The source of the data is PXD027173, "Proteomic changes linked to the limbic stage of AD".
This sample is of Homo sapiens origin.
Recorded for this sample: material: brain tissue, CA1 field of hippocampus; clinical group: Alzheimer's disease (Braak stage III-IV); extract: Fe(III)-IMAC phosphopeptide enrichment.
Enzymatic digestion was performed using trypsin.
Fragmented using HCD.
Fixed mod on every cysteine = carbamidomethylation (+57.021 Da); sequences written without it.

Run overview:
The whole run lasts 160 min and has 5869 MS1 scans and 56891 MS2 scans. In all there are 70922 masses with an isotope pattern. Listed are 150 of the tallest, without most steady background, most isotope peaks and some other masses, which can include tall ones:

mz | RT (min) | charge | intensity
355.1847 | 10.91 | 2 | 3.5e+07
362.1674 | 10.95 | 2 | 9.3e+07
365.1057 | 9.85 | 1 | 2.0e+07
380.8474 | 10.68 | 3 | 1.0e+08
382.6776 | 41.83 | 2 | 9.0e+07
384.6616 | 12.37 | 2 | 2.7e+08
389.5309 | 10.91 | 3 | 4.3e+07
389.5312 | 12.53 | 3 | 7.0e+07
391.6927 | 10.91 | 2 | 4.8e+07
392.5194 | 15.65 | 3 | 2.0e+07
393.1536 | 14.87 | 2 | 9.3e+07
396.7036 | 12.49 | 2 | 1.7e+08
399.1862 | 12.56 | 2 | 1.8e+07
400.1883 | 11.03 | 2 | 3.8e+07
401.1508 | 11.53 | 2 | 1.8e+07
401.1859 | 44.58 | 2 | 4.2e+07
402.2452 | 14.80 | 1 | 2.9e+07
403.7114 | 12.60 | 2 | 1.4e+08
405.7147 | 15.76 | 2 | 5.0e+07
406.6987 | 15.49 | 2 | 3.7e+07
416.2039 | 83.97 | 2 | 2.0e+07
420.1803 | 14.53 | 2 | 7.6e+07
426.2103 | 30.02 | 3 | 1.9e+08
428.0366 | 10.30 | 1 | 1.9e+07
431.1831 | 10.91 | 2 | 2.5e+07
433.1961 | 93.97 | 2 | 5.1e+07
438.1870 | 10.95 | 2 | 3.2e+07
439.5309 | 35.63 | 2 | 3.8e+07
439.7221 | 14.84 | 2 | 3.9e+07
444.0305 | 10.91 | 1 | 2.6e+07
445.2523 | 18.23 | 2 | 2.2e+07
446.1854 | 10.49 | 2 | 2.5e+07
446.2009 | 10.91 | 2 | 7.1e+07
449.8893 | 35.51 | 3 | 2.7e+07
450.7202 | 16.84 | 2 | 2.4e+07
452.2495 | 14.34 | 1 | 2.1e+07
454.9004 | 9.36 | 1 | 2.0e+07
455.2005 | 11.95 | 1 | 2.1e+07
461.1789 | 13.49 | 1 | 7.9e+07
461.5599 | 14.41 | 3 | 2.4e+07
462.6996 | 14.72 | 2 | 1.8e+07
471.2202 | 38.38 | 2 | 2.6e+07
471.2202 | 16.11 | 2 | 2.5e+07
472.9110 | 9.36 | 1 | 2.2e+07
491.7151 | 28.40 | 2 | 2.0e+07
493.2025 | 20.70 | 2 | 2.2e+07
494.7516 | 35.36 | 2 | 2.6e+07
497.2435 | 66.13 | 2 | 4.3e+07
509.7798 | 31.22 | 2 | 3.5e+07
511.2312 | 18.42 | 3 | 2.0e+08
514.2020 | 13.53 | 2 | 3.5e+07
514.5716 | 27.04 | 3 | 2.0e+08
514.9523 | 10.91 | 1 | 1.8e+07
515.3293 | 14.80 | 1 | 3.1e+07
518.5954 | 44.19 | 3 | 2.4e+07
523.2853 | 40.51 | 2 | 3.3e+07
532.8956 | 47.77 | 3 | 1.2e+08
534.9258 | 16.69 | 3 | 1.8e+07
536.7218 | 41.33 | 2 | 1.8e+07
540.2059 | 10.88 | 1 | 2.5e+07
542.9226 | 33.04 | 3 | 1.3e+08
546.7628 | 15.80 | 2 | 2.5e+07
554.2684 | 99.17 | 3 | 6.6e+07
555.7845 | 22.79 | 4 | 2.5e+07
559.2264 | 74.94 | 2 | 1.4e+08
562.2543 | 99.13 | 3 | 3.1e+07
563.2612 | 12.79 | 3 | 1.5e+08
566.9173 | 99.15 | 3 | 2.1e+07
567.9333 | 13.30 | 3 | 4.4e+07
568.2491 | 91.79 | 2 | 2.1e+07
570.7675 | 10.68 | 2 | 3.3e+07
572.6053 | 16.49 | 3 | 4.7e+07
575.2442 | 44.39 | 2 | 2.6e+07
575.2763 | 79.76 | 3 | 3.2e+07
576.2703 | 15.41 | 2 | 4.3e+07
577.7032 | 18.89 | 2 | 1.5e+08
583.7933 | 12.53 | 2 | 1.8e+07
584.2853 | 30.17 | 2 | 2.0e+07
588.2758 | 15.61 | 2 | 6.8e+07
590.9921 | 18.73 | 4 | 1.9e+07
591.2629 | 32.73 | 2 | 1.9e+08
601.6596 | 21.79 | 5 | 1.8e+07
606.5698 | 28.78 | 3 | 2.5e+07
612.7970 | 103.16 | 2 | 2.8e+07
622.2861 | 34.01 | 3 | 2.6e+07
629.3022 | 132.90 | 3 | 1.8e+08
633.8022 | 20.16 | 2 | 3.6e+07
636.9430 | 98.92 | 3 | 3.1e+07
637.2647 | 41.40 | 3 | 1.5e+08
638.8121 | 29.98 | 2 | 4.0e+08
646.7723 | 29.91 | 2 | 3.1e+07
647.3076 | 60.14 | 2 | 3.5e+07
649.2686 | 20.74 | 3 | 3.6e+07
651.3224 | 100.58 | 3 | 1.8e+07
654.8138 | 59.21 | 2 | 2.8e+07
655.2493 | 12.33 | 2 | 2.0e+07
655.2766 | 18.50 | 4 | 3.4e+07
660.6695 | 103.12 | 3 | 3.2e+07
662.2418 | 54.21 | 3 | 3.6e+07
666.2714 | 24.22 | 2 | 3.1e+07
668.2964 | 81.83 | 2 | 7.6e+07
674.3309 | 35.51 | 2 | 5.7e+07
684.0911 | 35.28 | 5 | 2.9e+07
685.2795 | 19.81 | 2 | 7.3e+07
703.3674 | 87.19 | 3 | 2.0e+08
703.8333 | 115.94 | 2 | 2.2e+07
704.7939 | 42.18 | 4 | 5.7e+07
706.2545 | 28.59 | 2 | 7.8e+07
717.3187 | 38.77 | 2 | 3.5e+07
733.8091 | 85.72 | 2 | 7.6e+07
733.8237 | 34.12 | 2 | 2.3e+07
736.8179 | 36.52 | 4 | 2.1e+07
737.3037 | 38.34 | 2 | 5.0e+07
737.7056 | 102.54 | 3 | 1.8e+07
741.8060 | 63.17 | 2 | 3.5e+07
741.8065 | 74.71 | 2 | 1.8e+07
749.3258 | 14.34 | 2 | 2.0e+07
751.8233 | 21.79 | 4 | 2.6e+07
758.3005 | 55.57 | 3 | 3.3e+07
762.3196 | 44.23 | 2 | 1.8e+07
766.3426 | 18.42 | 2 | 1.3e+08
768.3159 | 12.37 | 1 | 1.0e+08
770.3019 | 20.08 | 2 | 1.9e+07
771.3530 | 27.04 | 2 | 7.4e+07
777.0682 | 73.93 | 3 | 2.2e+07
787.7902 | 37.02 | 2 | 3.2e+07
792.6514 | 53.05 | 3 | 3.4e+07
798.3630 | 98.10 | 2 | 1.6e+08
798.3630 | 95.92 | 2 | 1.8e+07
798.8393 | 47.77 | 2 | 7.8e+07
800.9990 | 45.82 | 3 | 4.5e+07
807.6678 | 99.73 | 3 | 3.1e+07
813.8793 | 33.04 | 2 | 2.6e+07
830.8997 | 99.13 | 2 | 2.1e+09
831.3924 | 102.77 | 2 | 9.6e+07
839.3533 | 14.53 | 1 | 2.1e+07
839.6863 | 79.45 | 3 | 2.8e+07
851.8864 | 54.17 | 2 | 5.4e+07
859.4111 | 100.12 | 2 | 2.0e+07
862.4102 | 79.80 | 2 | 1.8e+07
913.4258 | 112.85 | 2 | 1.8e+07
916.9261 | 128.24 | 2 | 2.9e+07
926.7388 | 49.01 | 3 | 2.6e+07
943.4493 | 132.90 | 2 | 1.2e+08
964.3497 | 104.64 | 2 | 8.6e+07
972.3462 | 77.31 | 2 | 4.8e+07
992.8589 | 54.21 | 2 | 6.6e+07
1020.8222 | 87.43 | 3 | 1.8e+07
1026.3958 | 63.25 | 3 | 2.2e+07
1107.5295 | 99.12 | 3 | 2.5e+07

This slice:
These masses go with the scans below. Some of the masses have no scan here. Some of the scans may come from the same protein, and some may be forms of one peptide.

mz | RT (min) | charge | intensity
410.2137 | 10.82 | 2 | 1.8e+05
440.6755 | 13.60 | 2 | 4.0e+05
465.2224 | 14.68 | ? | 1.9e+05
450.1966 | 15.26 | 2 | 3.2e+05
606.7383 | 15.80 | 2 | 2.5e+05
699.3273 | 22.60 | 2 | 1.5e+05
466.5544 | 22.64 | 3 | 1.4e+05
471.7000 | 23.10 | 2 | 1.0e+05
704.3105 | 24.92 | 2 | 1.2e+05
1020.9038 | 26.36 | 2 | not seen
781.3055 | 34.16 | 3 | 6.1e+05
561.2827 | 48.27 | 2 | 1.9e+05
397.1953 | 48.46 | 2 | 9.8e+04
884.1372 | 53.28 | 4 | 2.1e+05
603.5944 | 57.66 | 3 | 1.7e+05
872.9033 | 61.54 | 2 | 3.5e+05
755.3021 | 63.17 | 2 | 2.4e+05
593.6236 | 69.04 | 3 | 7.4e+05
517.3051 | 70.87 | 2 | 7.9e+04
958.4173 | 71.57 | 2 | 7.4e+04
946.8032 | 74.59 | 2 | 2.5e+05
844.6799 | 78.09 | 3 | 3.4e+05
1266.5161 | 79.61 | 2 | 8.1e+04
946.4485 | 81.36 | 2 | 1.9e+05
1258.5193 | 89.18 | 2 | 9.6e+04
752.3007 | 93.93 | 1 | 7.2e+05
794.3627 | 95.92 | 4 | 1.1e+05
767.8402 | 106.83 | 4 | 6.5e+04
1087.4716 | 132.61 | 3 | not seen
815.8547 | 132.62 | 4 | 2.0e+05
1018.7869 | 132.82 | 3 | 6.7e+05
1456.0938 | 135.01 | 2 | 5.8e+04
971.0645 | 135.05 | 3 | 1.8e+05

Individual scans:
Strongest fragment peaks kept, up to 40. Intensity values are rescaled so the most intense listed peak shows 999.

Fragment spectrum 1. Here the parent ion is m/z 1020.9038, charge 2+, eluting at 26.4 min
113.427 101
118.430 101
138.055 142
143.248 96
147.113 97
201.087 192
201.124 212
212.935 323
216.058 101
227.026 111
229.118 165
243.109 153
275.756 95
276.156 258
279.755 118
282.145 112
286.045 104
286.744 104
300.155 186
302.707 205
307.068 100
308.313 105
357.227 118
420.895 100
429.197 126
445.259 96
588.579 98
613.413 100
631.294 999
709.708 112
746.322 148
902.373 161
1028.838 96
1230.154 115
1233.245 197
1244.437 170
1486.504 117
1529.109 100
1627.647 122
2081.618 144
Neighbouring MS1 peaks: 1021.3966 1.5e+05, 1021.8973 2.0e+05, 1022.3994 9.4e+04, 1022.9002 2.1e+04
Annotation: y5+ = 631.29 | y2+ = 276.16 | a2+ = 201.12 | b3+ = 300.16 | b2+ = 229.12 | y8-H3PO4+ = 902.37 | y6+ = 746.32 | b4+ = 429.20 | b3-H2O+ = 282.15 | y1+ = 147.11
Best candidate: EVAENQQNQS(ph)SDPEEEK - possible or EVAENQQNQSS(ph)DPEEEK - possible
The peaks do not settle the modification site.
Source protein: Band 4.1-like protein 2 (EPB41L2, O43491)

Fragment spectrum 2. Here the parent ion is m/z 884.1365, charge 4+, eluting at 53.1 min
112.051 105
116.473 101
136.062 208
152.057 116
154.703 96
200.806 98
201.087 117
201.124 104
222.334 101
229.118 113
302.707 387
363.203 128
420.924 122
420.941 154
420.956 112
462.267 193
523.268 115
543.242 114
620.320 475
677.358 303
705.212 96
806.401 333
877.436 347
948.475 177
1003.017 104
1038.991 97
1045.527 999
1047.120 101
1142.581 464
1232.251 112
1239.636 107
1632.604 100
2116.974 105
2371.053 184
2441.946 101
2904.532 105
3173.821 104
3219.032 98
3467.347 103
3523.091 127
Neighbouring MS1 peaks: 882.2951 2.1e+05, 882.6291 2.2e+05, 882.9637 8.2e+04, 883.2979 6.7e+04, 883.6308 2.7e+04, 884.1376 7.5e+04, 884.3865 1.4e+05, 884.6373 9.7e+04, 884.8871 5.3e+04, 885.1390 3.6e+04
Annotation: y10+ = 1045.53 | y12++ = 620.32 | y11+ = 1142.58 | y8+ = 877.44 | y7+ = 806.40 | y6+ = 677.36 | y4+ = 462.27 | y9+ = 948.48 | int. PPPA = 363.20 | int. AE = 201.09 | y10++ = 523.27 | b5+ = 543.24 | b2+ = 229.12 | y12+ = 1239.64 | a2+ = 201.12
Best candidate: EVAENQQNQSS(ph)DPEEEKGSQPPPAAESQSSLR - unlikely or EVAENQQNQS(ph)SDPEEEKGSQPPPAAESQSSLR - unlikely or EVAENQQNQSSDPEEEKGS(ph)QPPPAAESQSSLR - unlikely
The peaks do not settle the modification site.
Source protein: Band 4.1-like protein 2 (EPB41L2, O43491)

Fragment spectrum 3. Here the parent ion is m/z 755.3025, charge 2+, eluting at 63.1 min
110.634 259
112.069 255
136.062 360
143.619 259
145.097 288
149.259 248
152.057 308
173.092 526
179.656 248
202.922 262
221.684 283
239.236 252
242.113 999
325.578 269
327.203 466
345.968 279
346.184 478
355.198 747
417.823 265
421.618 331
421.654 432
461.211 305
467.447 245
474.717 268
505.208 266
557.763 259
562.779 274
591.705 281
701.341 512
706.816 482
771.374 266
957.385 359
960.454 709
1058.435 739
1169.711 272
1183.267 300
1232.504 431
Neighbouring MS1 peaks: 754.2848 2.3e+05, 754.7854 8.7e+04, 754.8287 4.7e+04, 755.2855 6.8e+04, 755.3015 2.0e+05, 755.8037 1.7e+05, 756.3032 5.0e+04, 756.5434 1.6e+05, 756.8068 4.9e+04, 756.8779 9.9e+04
Annotation: b3-H3PO4+ = 242.11 | b4-H3PO4+ = 355.20 | b2+ = 173.09 | y3+ = 346.18 | y4+ = 461.21 | a2+ = 145.10 | y8-H3PO4+ = 771.37
Best candidate: TAS(ph)LTSAAS(ph)VDGNR - possible or TASLTS(ph)AAS(ph)VDGNR - unlikely or TASLT(ph)SAAS(ph)VDGNR - unlikely
The peaks do not settle the modification site.
Source protein: Protein NDRG2 (NDRG2, Q9UN36), if the peptide is right

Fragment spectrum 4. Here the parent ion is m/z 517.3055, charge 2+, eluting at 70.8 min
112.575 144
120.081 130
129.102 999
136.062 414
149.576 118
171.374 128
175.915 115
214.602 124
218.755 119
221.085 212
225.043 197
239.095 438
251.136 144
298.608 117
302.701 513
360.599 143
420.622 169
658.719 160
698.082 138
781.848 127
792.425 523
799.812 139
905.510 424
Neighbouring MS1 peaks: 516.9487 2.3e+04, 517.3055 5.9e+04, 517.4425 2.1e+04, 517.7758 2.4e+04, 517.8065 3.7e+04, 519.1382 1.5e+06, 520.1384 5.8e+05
Annotation: y7+ = 792.43 | y8+ = 905.51
Best candidate: KLT(ph)LLPAVV - possible
Source protein: Protein IWS1 homolog (IWS1, Q96ST2), if the peptide is right

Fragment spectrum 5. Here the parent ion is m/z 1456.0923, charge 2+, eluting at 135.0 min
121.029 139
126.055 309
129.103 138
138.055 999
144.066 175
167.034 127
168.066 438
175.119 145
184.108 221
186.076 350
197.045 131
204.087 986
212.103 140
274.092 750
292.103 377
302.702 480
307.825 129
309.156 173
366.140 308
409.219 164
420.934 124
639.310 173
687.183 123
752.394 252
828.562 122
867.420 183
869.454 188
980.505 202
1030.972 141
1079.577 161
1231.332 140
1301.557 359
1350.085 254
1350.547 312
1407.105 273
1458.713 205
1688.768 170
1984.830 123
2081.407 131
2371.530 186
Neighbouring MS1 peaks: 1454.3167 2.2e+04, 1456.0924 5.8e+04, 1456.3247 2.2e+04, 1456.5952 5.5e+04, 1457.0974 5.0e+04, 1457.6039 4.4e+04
Annotation: y22-H3PO4++ = 1301.56 | y22++ = 1350.55 | precursor-H3PO4++ = 1407.11 | y23-H3PO4++ = 1350.09 | y6+ = 752.39 | a2+ = 184.11 | y12+ = 1458.71 | y8+ = 980.51 | y7+ = 867.42 | b3+ = 309.16 | y5+ = 639.31 | y14+ = 1688.77 | y3+ = 409.22 | y9+ = 1079.58 | y1+ = 175.12 | b2+ = 212.10
Best candidate: NPPPQDYES(ph)DDDSYEVLDLTEYAR - probable
Source protein: FUN14 domain-containing protein 1 (FUNDC1, Q8IVP5)

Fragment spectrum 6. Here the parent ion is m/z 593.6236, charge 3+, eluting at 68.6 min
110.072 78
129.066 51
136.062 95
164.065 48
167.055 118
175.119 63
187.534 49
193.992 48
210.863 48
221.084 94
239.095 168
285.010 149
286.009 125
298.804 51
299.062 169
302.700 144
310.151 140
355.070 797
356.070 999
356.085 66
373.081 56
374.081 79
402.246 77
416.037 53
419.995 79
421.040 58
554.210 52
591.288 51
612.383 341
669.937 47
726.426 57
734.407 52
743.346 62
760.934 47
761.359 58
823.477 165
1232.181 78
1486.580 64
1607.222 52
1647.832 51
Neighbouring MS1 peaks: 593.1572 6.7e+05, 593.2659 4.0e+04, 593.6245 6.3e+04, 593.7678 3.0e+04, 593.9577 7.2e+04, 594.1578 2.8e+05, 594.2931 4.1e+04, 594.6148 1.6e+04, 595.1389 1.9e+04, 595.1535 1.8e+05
Annotation: y5+ = 612.38 | y7+ = 823.48 | b3+ = 310.15 | imm. H = 110.07 | y3+ = 402.25 | int. SST(ph) = 356.09 | y1+ = 175.12 | b8-H3PO4+ = 761.36 | y6+ = 726.43 | b6+ = 591.29
Best candidate: ATHPPSST(ph)PPNPLLNR - likely or ATHPPSS(ph)TPPNPLLNR - unlikely
The peaks do not settle the modification site.
Source protein: Voltage-dependent L-type calcium channel subunit beta-1 (CACNB1, Q02641)

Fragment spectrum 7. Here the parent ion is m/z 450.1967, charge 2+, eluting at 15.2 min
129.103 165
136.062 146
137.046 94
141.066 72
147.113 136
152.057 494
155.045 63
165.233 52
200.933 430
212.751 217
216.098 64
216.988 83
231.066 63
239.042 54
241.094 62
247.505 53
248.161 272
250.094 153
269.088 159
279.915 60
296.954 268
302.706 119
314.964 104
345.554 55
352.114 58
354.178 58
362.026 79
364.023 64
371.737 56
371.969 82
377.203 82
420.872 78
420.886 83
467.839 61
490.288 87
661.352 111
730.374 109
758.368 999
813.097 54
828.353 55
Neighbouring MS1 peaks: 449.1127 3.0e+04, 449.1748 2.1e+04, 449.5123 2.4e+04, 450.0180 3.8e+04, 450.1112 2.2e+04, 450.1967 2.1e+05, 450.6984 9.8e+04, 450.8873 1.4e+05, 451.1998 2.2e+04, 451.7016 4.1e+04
Annotation: y2+ = 248.16 | y1-H2O+ = 129.10 | y1+ = 147.11 | y6+ = 661.35 | y7-H3PO4+ = 730.37 | y4+ = 490.29 | y3+ = 377.20 | b2-H3PO4+ = 141.07 | y7+ = 828.35 | b2+ = 239.04
Best candidate: AS(ph)GNLETK - confident
Source protein: Non-selective voltage-gated ion channel VDAC3 (VDAC3, Q9Y277)

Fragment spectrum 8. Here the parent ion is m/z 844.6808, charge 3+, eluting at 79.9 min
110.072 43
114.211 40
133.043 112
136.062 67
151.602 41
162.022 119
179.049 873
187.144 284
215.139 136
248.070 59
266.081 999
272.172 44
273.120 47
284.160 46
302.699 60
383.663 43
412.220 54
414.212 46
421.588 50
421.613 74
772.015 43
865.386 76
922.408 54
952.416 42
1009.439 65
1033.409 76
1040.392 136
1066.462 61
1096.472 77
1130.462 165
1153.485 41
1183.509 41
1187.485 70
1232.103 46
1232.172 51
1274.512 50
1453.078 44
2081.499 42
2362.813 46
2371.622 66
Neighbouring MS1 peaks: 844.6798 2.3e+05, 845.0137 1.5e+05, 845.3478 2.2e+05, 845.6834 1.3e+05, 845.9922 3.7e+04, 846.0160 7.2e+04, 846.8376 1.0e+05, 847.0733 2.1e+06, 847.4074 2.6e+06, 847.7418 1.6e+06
Annotation: y2+ = 266.08 | y1+ = 179.05 | a2+ = 187.14 | y10+ = 1130.46 | b10-H2O+ = 1040.39 | b2+ = 215.14 | imm. C(cam) = 133.04 | y9+ = 1033.41 | y11+ = 1187.49 | y10-CH4SO+ = 1066.46 | y2-H2O+ = 248.07 | b4-H3PO4+ = 412.22 | y12+ = 1274.51 | b3-H3PO4+ = 284.16 | imm. H = 110.07 | b11-H2O+ = 1153.49
Best candidate: TLS(ph)QSSESGTLSSGPPGHTM(ox)EVSC - unlikely or TLSQSSES(ph)GTLSSGPPGHTM(ox)EVSC - unlikely or TLSQSS(ph)ESGTLSSGPPGHTM(ox)EVSC - unlikely or TLSQS(ph)SESGTLSSGPPGHTM(ox)EVSC - unlikely
The peaks do not settle the modification site.
Source protein: Protein NDRG2 (NDRG2, Q9UN36)

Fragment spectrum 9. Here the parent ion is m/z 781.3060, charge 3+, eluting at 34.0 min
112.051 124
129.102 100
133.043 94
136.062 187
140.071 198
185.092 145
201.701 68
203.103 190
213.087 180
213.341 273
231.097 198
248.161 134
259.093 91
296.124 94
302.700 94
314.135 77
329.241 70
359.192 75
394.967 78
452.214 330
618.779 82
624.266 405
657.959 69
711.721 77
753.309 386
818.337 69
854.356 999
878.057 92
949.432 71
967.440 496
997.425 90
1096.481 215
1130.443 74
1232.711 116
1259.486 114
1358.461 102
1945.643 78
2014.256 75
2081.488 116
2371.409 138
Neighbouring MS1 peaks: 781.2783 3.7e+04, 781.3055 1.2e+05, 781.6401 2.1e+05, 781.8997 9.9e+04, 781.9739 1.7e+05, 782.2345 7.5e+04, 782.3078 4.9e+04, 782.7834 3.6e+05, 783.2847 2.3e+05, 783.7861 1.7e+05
Annotation: y7+ = 854.36 | y8+ = 967.44 | y5+ = 624.27 | y6+ = 753.31 | y9+ = 1096.48 | b2+ = 231.10 | a2+ = 203.10 | b2-H2O+ = 213.09 | y2+ = 248.16 | y1-H2O+ = 129.10 | imm. C(cam) = 133.04 | int. EE = 259.09 | b3-H2O+ = 314.14 | y3-H2O+ = 359.19 | y8-H2O+ = 949.43 | b7-H3PO4+ = 818.34
Best candidate: ETTCS(ph)KESNEELTESCETK - possible or ETTCSKES(ph)NEELTESCETK - possible or ETT(ph)CSKESNEELTESCETK - unlikely
The peaks do not settle the modification site.
Source protein: Kininogen-1 (KNG1, P01042)

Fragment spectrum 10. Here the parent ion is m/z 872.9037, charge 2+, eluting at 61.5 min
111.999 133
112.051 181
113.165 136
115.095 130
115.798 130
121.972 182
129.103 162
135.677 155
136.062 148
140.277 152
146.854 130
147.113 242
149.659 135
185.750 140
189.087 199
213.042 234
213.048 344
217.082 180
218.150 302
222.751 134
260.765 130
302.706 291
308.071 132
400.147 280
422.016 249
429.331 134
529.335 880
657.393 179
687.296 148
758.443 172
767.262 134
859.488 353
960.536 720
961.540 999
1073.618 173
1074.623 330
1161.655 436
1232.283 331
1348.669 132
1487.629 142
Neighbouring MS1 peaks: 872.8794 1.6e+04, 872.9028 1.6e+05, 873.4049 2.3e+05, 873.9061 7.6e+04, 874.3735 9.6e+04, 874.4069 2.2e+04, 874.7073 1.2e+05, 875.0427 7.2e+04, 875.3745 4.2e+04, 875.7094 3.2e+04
Annotation: y5+ = 529.34 | y9+ = 960.54 | y8+ = 859.49 | y2+ = 218.15 | b4-H3PO4+ = 400.15 | y1+ = 147.11 | a2+ = 189.09 | b2+ = 217.08 | y6+ = 657.39 | y10+ = 1073.62 | y7+ = 758.44 | y1-H2O+ = 129.10 | b7-H3PO4+ = 687.30 | b7-H2O+ = 767.26
Best candidate: SES(ph)NSSITTTQPTIAK - possible or SESNS(ph)SITTTQPTIAK - possible or SESNSS(ph)ITTTQPTIAK - unlikely
The peaks do not settle the modification site.
Source protein: Dystonin (DST, Q03001)

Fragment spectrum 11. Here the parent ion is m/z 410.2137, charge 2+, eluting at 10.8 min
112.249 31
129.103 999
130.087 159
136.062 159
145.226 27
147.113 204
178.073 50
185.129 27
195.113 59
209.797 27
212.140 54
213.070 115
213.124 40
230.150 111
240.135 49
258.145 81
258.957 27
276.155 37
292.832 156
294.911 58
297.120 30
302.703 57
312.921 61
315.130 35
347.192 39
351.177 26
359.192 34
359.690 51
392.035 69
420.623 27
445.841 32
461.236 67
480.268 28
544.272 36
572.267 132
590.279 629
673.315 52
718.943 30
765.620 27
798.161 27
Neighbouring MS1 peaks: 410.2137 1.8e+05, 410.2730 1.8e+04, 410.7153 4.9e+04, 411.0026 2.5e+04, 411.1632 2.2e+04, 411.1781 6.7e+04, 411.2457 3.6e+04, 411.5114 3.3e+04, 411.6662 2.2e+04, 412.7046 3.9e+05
Annotation: y1-H2O+ = 129.10 | y5+ = 590.28 | y1+ = 147.11 | y1-NH3+ = 130.09 | y5-H2O+ = 572.27 | b2+ = 230.15 | y2-H2O+ = 258.15 | y4+ = 461.24 | b2-H2O+ = 212.14 | b6+ = 673.32 | y6++ = 359.69 | b2-NH3+ = 213.12 | y3+ = 347.19 | y2+ = 276.16 | b5+ = 544.27 | int. ENA = 315.13 | b3+ = 359.19 | int. ENA-H2O = 297.12 | y6-NH3++ = 351.18
Best candidate: TKENAEK - confident
Source protein: Ketimine reductase mu-crystallin (CRYM, Q14894)

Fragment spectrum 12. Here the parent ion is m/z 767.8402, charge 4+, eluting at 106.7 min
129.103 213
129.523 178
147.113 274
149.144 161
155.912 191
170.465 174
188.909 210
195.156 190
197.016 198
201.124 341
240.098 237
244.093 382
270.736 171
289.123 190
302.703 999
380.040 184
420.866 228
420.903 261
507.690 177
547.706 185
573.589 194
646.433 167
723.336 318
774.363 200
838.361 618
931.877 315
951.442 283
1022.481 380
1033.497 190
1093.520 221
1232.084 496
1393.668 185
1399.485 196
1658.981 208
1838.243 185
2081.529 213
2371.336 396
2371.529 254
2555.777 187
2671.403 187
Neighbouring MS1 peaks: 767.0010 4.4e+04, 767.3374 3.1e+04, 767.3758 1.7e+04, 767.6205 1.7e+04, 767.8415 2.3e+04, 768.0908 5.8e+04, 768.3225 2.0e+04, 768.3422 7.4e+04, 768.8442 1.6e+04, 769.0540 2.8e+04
Annotation: y7+ = 838.36 | y9+ = 1022.48 | y6+ = 723.34 | b17++ = 931.88 | y8+ = 951.44 | y1+ = 147.11 | y10+ = 1093.52 | y1-H2O+ = 129.10 | y7-CH4SO+ = 774.36
Best candidate: KSEPSS(ph)PDHGSSTIEQDLAALDAEM(ox)TQK - possible or KS(ph)EPSSPDHGSSTIEQDLAALDAEM(ox)TQK - unlikely or KSEPS(ph)SPDHGSSTIEQDLAALDAEM(ox)TQK - unlikely or KSEPSSPDHGSS(ph)TIEQDLAALDAEM(ox)TQK - unlikely
The peaks do not settle the modification site.
Source protein: 1-phosphatidylinositol 4,5-bisphosphate phosphodiesterase beta-1 (PLCB1, Q9NQ66), if the peptide is right

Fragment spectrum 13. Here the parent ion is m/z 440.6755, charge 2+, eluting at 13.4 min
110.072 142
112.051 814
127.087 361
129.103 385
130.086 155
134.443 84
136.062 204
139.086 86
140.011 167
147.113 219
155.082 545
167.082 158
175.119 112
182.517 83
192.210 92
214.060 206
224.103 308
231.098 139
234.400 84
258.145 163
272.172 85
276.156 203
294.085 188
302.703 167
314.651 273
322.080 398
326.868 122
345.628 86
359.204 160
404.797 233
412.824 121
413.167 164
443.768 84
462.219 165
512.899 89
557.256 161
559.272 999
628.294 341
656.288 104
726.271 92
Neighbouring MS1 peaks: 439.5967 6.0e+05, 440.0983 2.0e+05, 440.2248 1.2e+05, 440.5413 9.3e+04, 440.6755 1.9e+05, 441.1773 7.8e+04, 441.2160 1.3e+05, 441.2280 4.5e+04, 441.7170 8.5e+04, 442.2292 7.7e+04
Annotation: y5+ = 559.27 | b2+ = 155.08 | b3+ = 322.08 | y1-H2O+ = 129.10 | a2+ = 127.09 | y6-H3PO4+ = 628.29 | b3-H3PO4+ = 224.10 | y6-H3PO4++ = 314.65 | y1+ = 147.11 | y2+ = 276.16 | a3+ = 294.09 | y4+ = 462.22 | int. PGEE = 413.17 | y2-H2O+ = 258.15 | y1-NH3+ = 130.09 | y6+ = 726.27
Best candidate: GPS(ph)PGEEK - confident
Source protein: Brefeldin A-inhibited guanine nucleotide-exchange protein 3 (ARFGEF3, Q5TH69)

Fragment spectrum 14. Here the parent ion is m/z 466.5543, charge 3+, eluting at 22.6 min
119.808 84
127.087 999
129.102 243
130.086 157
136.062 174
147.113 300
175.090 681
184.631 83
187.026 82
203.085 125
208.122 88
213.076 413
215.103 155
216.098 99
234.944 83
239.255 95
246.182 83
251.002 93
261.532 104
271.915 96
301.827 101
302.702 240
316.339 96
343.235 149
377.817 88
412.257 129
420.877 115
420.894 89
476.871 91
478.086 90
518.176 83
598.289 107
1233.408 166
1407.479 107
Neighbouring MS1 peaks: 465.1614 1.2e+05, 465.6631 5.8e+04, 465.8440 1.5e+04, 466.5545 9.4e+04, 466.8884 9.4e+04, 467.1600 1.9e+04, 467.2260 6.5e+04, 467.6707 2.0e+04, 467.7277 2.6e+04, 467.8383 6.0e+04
Annotation: a2+ = 175.09 | y1+ = 147.11 | y1-H2O+ = 129.10 | y1-NH3+ = 130.09 | y3+ = 343.24 | y4-H3PO4+ = 412.26 | b2+ = 203.09 | y10++ = 598.29 | y2+ = 246.18
Best candidate: AMVDSQQKS(ph)PVK - probable
Source protein: Dystonin (DST, Q03001)

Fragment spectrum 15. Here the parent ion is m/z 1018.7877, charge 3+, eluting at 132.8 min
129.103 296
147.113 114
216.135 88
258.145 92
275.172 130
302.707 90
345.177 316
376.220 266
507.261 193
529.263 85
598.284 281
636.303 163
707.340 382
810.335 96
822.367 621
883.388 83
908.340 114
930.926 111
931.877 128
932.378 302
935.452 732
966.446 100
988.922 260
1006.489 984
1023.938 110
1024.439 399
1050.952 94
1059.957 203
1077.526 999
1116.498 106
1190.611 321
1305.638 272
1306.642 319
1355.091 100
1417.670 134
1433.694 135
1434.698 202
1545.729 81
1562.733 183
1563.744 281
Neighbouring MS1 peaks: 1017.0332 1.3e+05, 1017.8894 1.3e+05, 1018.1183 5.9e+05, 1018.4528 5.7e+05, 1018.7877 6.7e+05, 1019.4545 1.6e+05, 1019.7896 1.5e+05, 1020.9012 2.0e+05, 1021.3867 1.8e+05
Annotation: y10+ = 1077.53 | y9+ = 1006.49 | y8+ = 935.45 | y7+ = 822.37 | b19++ isotope = 1024.44 | y6+ = 707.34 | y11+ = 1190.61 | y12+ isotope = 1306.64 | b3+ = 345.18 | b17++ isotope = 932.38 | y1-H2O+ = 129.10 | b6-H3PO4+ = 598.28 | y14+ isotope = 1563.74 | y12+ = 1305.64 | y3+ = 376.22 | y13+ isotope = 1434.70 | y4+ = 507.26 | y14+ = 1562.73 | y5+ = 636.30 | y13+ = 1433.69 | y2+ = 275.17 | b17++ = 931.88 | y1+ = 147.11 | b8+ = 908.34 | b19++ = 1023.94 | b15++ = 810.34 | b20-NH3++ = 1050.95 | y2-NH3+ = 258.15 | b2+ = 216.14 | b5+ = 529.26
Best candidate: KSEPSS(ph)PDHGSSTIEQDLAALDAEMTQK picked at isotope +2 - probable
Source protein: 1-phosphatidylinositol 4,5-bisphosphate phosphodiesterase beta-1 (PLCB1, Q9NQ66)

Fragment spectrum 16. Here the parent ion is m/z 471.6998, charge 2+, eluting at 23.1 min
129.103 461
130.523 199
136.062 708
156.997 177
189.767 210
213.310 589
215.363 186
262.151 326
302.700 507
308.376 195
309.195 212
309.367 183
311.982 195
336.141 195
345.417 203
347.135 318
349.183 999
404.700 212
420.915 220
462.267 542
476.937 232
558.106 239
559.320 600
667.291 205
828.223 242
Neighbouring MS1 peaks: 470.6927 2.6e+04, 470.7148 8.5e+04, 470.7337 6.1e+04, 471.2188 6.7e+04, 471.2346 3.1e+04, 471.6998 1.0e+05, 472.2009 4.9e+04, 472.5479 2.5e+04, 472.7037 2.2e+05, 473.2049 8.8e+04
Annotation: y3+ = 349.18 | y5+ = 559.32 | y4+ = 462.27 | y2+ = 262.15
Best candidate: ESS(ph)PLSSR - likely or ES(ph)SPLSSR - unlikely
The peaks do not settle the modification site.
Source protein: Phosphatidate phosphatase LPIN1 (LPIN1, Q14693)

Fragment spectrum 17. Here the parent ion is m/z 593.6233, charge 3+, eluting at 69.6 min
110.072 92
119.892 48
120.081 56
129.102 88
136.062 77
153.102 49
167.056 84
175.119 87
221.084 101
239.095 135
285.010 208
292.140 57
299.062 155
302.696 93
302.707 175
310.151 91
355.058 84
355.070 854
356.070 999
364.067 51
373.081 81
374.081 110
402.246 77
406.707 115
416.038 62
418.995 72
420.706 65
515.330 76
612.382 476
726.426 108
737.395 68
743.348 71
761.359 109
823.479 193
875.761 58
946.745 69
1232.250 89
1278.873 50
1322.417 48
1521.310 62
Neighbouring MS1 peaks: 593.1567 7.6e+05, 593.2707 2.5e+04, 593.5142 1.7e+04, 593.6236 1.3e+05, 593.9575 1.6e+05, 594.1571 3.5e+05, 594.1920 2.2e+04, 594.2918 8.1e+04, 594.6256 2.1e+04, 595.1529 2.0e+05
Annotation: y5+ = 612.38 | y7+ = 823.48 | b8-H3PO4+ = 761.36 | y6+ = 726.43 | imm. H = 110.07 | b3+ = 310.15 | y1+ = 175.12 | y3+ = 402.25 | y4+ = 515.33 | b3-H2O+ = 292.14
Best candidate: ATHPPSST(ph)PPNPLLNR - possible or ATHPPSS(ph)TPPNPLLNR - unlikely or ATHPPS(ph)STPPNPLLNR - unlikely
The peaks do not settle the modification site.
Source protein: Voltage-dependent L-type calcium channel subunit beta-1 (CACNB1, Q02641)

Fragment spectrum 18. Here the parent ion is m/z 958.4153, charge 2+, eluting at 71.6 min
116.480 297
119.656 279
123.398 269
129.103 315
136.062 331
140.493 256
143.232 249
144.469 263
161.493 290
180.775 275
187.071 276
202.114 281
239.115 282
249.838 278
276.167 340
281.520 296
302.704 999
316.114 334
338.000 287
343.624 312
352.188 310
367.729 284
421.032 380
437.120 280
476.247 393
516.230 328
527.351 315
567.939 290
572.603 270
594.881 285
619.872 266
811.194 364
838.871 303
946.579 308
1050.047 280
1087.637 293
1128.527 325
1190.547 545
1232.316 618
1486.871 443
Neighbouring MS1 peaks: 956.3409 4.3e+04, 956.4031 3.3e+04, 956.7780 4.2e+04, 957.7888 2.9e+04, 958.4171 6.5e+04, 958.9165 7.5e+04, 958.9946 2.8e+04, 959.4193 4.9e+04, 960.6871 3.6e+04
Annotation: y4+ = 476.25 | y2+ = 276.17 | b3+ = 316.11 | b5+ = 516.23 | b2+ = 187.07
Best candidate: ADEVTLS(ph)EAGSTAGAAETR - possible or ADEVTLSEAGS(ph)TAGAAETR - unlikely or ADEVTLSEAGST(ph)AGAAETR - unlikely
The peaks do not settle the modification site.
Source protein: Paralemmin-1 (PALM, O75781)

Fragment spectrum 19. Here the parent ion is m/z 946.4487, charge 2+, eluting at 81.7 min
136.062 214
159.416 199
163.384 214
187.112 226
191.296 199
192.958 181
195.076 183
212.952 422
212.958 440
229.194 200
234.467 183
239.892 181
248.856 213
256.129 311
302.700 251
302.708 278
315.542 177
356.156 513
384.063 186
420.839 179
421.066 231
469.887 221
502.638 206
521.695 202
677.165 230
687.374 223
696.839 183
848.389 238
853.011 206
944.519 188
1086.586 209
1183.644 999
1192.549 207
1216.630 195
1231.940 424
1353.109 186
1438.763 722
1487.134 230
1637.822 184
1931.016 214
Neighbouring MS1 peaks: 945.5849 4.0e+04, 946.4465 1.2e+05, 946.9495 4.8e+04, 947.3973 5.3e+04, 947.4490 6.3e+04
Annotation: y14+ = 1183.64 | y17+ = 1438.76 | b4-H3PO4+ = 356.16 | int. PAS = 256.13 | y13+ = 1086.59 | y11+ = 944.52
Best candidate: QSS(ph)APASPAASAAGLAGQAAK - unlikely or QS(ph)SAPASPAASAAGLAGQAAK - unlikely
The peaks do not settle the modification site.
Source protein: Isoform 5 of Calcium/calmodulin-dependent protein kinase type II subunit gamma (CAMK2G, Q13555-5) (or a close relative), if the peptide is right

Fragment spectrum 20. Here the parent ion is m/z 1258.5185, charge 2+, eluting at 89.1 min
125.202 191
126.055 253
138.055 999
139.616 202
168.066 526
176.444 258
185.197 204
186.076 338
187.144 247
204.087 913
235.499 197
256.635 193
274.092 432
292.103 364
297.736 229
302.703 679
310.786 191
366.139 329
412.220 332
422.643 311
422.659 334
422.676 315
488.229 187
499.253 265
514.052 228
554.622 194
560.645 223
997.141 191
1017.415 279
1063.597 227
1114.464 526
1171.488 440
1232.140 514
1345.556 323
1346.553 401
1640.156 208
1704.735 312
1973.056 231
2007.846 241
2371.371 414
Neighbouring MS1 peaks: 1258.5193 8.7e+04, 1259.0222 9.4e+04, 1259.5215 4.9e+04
Annotation: y10+ = 1114.46 | b11+ = 1171.49 | b13+ isotope = 1346.55 | b4-H2O+ = 412.22 | b13+ = 1345.56 | y9+ = 1017.42 | b5-H2O+ = 499.25 | a2+ = 187.14
Best candidate: TLSQSSESGT(ph)LSSGPPGHTMEVSC - unlikely or TLS(ph)QSSESGTLSSGPPGHTMEVSC - unlikely or TLSQSSES(ph)GTLSSGPPGHTMEVSC - unlikely or T(ph)LSQSSESGTLSSGPPGHTMEVSC - unlikely
The peaks do not settle the modification site.
Source protein: Protein NDRG2 (NDRG2, Q9UN36), if the peptide is right

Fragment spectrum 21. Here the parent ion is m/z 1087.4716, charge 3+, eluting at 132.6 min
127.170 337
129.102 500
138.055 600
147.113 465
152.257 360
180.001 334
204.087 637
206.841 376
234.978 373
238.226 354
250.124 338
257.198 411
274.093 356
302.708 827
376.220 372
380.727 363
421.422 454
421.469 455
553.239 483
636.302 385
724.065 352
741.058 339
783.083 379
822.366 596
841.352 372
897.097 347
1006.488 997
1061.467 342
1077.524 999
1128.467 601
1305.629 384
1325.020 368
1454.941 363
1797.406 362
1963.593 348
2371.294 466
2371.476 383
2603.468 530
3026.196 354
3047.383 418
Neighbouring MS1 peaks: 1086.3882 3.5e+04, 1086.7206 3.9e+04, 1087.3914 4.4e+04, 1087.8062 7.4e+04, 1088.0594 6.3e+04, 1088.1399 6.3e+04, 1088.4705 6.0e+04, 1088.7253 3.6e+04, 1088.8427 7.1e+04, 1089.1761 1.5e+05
Annotation: y10+ = 1077.52 | y9+ = 1006.49 | b3-NH3++ = 204.09 | y7+ = 822.37 | b2++ = 129.10 | b4+ = 553.24 | y1+ = 147.11 | b2+ = 257.20 | y5+ = 636.30 | y12+ = 1305.63 | y3+ = 376.22
Best candidate: KKS(ph)EPSS(ph)PDHGSSTIEQDLAALDAEMTQK - unlikely or KKSEPS(ph)S(ph)PDHGSSTIEQDLAALDAEMTQK - unlikely or KKS(ph)EPSSPDHGSS(ph)TIEQDLAALDAEMTQK - unlikely or KKS(ph)EPSSPDHGS(ph)STIEQDLAALDAEMTQK - unlikely
The peaks do not settle the modification site.
Source protein: 1-phosphatidylinositol 4,5-bisphosphate phosphodiesterase beta-1 (PLCB1, Q9NQ66), if the peptide is right

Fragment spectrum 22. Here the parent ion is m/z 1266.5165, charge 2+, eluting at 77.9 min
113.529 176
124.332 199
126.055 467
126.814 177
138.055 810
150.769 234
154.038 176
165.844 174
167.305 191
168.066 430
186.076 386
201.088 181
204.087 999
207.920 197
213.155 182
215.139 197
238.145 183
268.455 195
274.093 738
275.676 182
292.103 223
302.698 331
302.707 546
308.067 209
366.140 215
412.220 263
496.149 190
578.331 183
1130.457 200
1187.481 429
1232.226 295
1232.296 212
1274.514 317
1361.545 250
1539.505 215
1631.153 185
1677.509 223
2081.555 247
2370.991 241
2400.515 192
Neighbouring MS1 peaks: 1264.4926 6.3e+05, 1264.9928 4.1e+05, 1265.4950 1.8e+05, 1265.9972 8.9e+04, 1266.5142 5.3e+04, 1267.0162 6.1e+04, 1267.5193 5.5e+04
Annotation: y11+ = 1187.48 | y12+ = 1274.51 | b4-H2O+ = 412.22 | y13+ = 1361.55 | y10+ = 1130.46 | b2+ = 215.14
Best candidate: TLSQSSESGT(ph)LSSGPPGHTM(ox)EVSC - unlikely or TLSQSSES(ph)GTLSSGPPGHTM(ox)EVSC - unlikely or TLS(ph)QSSESGTLSSGPPGHTM(ox)EVSC - unlikely or TLSQSS(ph)ESGTLSSGPPGHTM(ox)EVSC - unlikely
The peaks do not settle the modification site.
Source protein: Protein NDRG2 (NDRG2, Q9UN36), if the peptide is right

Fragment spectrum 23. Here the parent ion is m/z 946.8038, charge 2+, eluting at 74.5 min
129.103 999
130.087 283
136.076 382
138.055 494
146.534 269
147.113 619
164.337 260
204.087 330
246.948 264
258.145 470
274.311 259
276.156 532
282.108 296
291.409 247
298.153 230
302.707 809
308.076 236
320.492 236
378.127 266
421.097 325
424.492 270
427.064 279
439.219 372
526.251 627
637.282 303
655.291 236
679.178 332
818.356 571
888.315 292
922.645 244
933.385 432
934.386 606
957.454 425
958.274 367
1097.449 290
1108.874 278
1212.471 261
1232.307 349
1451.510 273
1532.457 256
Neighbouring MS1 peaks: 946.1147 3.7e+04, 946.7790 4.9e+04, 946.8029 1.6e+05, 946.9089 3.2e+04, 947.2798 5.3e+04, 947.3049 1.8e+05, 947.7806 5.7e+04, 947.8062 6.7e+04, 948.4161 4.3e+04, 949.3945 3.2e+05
Annotation: none made
Best candidate: unidentified

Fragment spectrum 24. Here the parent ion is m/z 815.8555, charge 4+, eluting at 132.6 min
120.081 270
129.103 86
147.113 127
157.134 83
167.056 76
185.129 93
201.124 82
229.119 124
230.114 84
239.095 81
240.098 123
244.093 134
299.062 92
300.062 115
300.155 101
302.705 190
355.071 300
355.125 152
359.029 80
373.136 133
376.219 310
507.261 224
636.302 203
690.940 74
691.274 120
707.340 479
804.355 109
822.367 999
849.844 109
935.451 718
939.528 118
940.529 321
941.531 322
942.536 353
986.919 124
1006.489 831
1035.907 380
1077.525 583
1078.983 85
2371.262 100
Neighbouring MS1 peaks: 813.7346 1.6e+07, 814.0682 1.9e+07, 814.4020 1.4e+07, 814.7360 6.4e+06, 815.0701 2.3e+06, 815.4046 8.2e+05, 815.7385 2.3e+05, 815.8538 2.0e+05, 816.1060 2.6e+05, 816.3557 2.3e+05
Annotation: y7+ = 822.37 | y9+ = 1006.49 | y8+ = 935.45 | y10+ = 1077.53 | y6+ = 707.34 | b18++ = 1035.91 | y3+ = 376.22 | y4+ = 507.26 | y5+ = 636.30 | int. EQD-H2O = 355.13 | int. QD = 244.09 | int. EQD = 373.14 | y1+ = 147.11 | int. DL = 229.12 | b18-H3PO4++ = 986.92 | b18+++ isotope = 691.27 | b15++ = 849.84 | y7-H2O+ = 804.36 | int. DLA = 300.16 | int. LA = 185.13 | b2++ = 129.10 | b20-H3PO4++ = 1078.98 | int. TQ = 230.11 | int. LA-CO = 157.13 | int. DL-CO = 201.12 | b18+++ = 690.94
Best candidate: KKSEPS(ph)S(ph)PDHGSSTIEQDLAALDAEMTQK - unlikely or KKS(ph)EPSS(ph)PDHGSSTIEQDLAALDAEMTQK - unlikely or KKSEPSS(ph)PDHGSS(ph)TIEQDLAALDAEMTQK - unlikely or KKSEPSS(ph)PDHGS(ph)STIEQDLAALDAEMTQK - unlikely
The peaks do not settle the modification site.
Source protein: 1-phosphatidylinositol 4,5-bisphosphate phosphodiesterase beta-1 (PLCB1, Q9NQ66), if the peptide is right

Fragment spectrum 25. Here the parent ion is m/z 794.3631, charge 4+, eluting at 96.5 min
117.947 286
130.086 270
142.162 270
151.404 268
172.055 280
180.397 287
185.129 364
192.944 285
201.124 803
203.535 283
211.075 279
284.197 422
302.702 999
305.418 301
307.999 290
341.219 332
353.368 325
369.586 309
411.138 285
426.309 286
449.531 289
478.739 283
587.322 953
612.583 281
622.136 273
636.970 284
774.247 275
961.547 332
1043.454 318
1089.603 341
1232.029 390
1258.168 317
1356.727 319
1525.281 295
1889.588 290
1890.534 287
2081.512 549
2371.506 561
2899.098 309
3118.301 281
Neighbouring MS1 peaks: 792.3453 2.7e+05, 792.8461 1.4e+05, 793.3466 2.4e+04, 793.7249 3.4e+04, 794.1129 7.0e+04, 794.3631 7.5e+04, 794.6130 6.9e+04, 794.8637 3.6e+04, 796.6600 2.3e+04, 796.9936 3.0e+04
Annotation: y5+ = 587.32 | b3+ = 284.20 | b11+ = 1089.60 | b10+ = 961.55 | y1-NH3+ = 130.09
Best candidate: LGLAVIHGEAQCTELDMDDGRHS(ph)PPM(ox)VK picked at isotope +2 - possible or LGLAVIHGEAQCT(ph)ELDMDDGRHSPPM(ox)VK picked at isotope +2 - unlikely
The peaks do not settle the modification site.
Source protein: Phosphoribosyl pyrophosphate synthase-associated protein 1 (PRPSAP1, Q14558), if the peptide is right

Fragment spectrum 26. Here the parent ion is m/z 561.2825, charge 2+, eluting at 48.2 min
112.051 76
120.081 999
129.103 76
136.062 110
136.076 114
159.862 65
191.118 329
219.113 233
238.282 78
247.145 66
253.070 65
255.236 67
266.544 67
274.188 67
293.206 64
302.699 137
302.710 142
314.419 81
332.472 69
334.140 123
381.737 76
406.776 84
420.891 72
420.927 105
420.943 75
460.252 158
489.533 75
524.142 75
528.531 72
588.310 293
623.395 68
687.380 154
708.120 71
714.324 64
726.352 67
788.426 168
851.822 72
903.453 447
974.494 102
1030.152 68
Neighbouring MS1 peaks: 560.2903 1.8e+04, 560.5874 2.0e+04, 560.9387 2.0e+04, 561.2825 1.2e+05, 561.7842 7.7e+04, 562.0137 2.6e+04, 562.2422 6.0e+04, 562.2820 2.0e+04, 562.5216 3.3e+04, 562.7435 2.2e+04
Annotation: imm. F = 120.08 | y8+ = 903.45 | a2+ = 191.12 | y5+ = 588.31 | b2+ = 219.11 | y7+ = 788.43 | y4+ = 460.25 | y6+ = 687.38 | b3+ = 334.14 | y9+ = 974.49 | y2+ = 274.19
Best candidate: FADTVQGEVR - confident
Source protein: Ketimine reductase mu-crystallin (CRYM, Q14894)

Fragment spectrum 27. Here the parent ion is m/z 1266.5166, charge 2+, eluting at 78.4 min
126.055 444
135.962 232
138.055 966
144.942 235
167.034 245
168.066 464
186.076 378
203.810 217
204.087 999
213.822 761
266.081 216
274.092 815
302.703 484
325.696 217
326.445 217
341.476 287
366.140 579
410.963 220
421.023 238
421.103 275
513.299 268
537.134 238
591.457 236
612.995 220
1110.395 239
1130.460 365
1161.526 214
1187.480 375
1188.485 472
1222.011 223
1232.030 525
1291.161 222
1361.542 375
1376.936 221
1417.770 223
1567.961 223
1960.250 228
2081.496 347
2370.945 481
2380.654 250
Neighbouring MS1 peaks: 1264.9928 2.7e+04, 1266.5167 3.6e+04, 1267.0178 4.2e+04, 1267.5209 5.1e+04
Annotation: y11+ isotope = 1188.49 | y11+ = 1187.48 | y13+ = 1361.54 | y10+ = 1130.46 | y2+ = 266.08
Best candidate: TLS(ph)QSSESGTLSSGPPGHTM(ox)EVSC - unlikely or TLSQSSES(ph)GTLSSGPPGHTM(ox)EVSC - unlikely or T(ph)LSQSSESGTLSSGPPGHTM(ox)EVSC - unlikely or TLSQS(ph)SESGTLSSGPPGHTM(ox)EVSC - unlikely
The peaks do not settle the modification site.
Source protein: Protein NDRG2 (NDRG2, Q9UN36), if the peptide is right

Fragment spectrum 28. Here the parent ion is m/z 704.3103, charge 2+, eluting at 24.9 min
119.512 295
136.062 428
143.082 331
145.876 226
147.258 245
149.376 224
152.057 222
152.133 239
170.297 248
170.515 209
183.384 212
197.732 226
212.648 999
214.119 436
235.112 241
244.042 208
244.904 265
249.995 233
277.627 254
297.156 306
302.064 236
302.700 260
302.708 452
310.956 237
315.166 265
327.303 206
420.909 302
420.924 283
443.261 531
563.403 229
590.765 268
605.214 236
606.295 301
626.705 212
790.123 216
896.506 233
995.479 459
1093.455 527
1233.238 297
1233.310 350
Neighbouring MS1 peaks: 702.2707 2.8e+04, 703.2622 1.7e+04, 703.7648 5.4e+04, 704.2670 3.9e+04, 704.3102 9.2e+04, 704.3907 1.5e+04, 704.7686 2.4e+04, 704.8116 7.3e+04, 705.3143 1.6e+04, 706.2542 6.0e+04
Annotation: y4+ = 443.26 | y9+ = 1093.46 | y9-H3PO4+ = 995.48 | b3+ = 214.12 | b2+ = 143.08 | b4-H2O+ = 297.16 | b4+ = 315.17
Best candidate: AAATPES(ph)QEPQAK - probable
Source protein: MARCKS-related protein (MARCKSL1, P49006)

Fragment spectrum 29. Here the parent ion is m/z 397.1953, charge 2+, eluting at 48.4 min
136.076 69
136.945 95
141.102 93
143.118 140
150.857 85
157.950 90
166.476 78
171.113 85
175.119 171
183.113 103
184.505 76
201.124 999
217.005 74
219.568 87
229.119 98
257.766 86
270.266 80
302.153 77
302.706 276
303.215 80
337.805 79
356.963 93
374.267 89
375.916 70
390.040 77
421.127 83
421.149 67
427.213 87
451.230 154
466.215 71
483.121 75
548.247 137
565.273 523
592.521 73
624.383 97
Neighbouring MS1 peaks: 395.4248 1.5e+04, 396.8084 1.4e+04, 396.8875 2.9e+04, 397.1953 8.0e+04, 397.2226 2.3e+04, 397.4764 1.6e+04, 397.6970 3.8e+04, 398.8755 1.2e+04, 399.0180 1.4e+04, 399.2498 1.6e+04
Annotation: none made
Best candidate: no peptide assigned

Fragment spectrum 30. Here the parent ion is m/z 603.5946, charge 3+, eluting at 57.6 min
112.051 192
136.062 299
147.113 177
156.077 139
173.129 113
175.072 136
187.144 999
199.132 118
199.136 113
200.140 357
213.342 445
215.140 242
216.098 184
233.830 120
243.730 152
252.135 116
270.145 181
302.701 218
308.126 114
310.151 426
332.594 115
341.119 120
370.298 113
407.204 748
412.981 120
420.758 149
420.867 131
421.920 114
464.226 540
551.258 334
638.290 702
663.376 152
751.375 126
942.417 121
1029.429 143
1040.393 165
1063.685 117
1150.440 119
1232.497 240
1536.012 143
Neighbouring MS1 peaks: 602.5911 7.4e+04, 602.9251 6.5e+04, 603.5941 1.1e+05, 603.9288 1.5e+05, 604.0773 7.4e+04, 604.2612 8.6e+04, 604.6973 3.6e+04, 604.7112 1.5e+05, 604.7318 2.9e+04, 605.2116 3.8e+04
Annotation: a2+ = 187.14 | y4+ = 407.20 | y7+ = 638.29 | y5+ = 464.23 | y3+ = 310.15 | y6+ = 551.26 | b2+ = 215.14 | int. QS = 216.10 | b10-H2O+ = 1040.39 | y1+ = 156.08 | int. SS = 175.07 | y8+ = 751.38 | int. GPP = 252.14
Best candidate: TLS(ph)QSSESGTLSSGPPGH - unlikely or TLSQS(ph)SESGTLSSGPPGH - unlikely or TLSQSS(ph)ESGTLSSGPPGH - unlikely or TLSQSSES(ph)GTLSSGPPGH - unlikely
The peaks do not settle the modification site.
Source protein: Protein NDRG2 (NDRG2, Q9UN36)

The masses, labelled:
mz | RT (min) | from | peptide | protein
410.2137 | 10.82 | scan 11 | TKENAEK | CRYM
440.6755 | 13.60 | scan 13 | GPS(ph)PGEEK | ARFGEF3
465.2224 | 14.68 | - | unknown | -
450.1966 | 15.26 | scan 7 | AS(ph)GNLETK | VDAC3
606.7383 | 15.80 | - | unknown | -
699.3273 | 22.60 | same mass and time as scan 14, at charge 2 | AMVDSQQKS(ph)PVK | DST
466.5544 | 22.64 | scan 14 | AMVDSQQKS(ph)PVK | DST
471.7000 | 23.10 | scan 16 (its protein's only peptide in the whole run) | ESS(ph)PLSSR (site uncertain) | LPIN1 (rests on one peptide)
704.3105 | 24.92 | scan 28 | AAATPES(ph)QEPQAK | MARCKSL1
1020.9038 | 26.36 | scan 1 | EVAENQQNQS(ph)SDPEEEK (site uncertain) | EPB41L2
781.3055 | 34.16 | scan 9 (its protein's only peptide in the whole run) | ETTCS(ph)KESNEELTESCETK (site uncertain) | KNG1 (rests on one peptide)
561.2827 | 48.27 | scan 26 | FADTVQGEVR | CRYM
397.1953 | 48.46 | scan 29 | unknown | -
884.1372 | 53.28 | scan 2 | EVAENQQNQSS(ph)DPEEEKGSQPPPAAESQSSLR (site uncertain) | EPB41L2
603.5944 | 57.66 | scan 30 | TLS(ph)QSSESGTLSSGPPGH (site uncertain) | NDRG2
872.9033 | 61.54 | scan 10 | SES(ph)NSSITTTQPTIAK (site uncertain) | DST
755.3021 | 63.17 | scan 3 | TAS(ph)LTSAAS(ph)VDGNR (only a guess) | NDRG2, if the peptide is right
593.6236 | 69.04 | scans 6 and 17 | ATHPPSST(ph)PPNPLLNR (site uncertain) | CACNB1
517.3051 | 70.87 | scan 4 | KLT(ph)LLPAVV (only a guess) | IWS1, if the peptide is right
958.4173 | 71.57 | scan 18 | ADEVTLS(ph)EAGSTAGAAETR (site uncertain) | PALM
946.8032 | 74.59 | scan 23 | unknown | -
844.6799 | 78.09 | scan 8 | TLS(ph)QSSESGTLSSGPPGHTM(ox)EVSC (site uncertain) | NDRG2
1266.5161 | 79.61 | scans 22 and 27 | TLSQSSESGT(ph)LSSGPPGHTM(ox)EVSC (only a guess) | NDRG2, if the peptide is right
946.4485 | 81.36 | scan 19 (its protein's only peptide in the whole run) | QSS(ph)APASPAASAAGLAGQAAK (only a guess) | CAMK2G (or a close relative), if the peptide is right (rests on one peptide)
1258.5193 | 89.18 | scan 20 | TLSQSSESGT(ph)LSSGPPGHTMEVSC (only a guess) | NDRG2, if the peptide is right
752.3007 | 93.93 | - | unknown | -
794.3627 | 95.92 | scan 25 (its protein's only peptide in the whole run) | LGLAVIHGEAQCTELDMDDGRHS(ph)PPM(ox)VK picked at isotope +2 (only a guess) | PRPSAP1, if the peptide is right (rests on one peptide)
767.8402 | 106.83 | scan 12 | KSEPSS(ph)PDHGSSTIEQDLAALDAEM(ox)TQK (only a guess) | PLCB1, if the peptide is right
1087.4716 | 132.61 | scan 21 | KKS(ph)EPSS(ph)PDHGSSTIEQDLAALDAEMTQK (only a guess) | PLCB1, if the peptide is right
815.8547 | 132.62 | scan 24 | KKSEPS(ph)S(ph)PDHGSSTIEQDLAALDAEMTQK (only a guess) | PLCB1, if the peptide is right
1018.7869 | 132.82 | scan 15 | KSEPSS(ph)PDHGSSTIEQDLAALDAEMTQK picked at isotope +2 | PLCB1
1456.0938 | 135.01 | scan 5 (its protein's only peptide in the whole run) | NPPPQDYES(ph)DDDSYEVLDLTEYAR | FUNDC1 (rests on one peptide)
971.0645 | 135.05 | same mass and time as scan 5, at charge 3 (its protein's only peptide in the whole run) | NPPPQDYES(ph)DDDSYEVLDLTEYAR | FUNDC1 (rests on one peptide)

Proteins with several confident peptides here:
- Scans 1 and 2: 2 peptides of Band 4.1-like protein 2 (EPB41L2, O43491). These scans cover residues 29-60 of its 1005 residues.
- Scans 8 and 30: 2 peptides of Protein NDRG2 (NDRG2, Q9UN36). These scans cover residues 348-371 of its 371 residues. Scans 3, 20, 22 and 27 may belong here too.
- Scans 10 and 14: 2 peptides of Dystonin (DST, Q03001). These scans cover residues 1374-1385 and 7362-7377 of its 7570 residues.
- Scans 11 and 26: 2 peptides of Ketimine reductase mu-crystallin (CRYM, Q14894). These scans cover residues 170-186 of its 314 residues.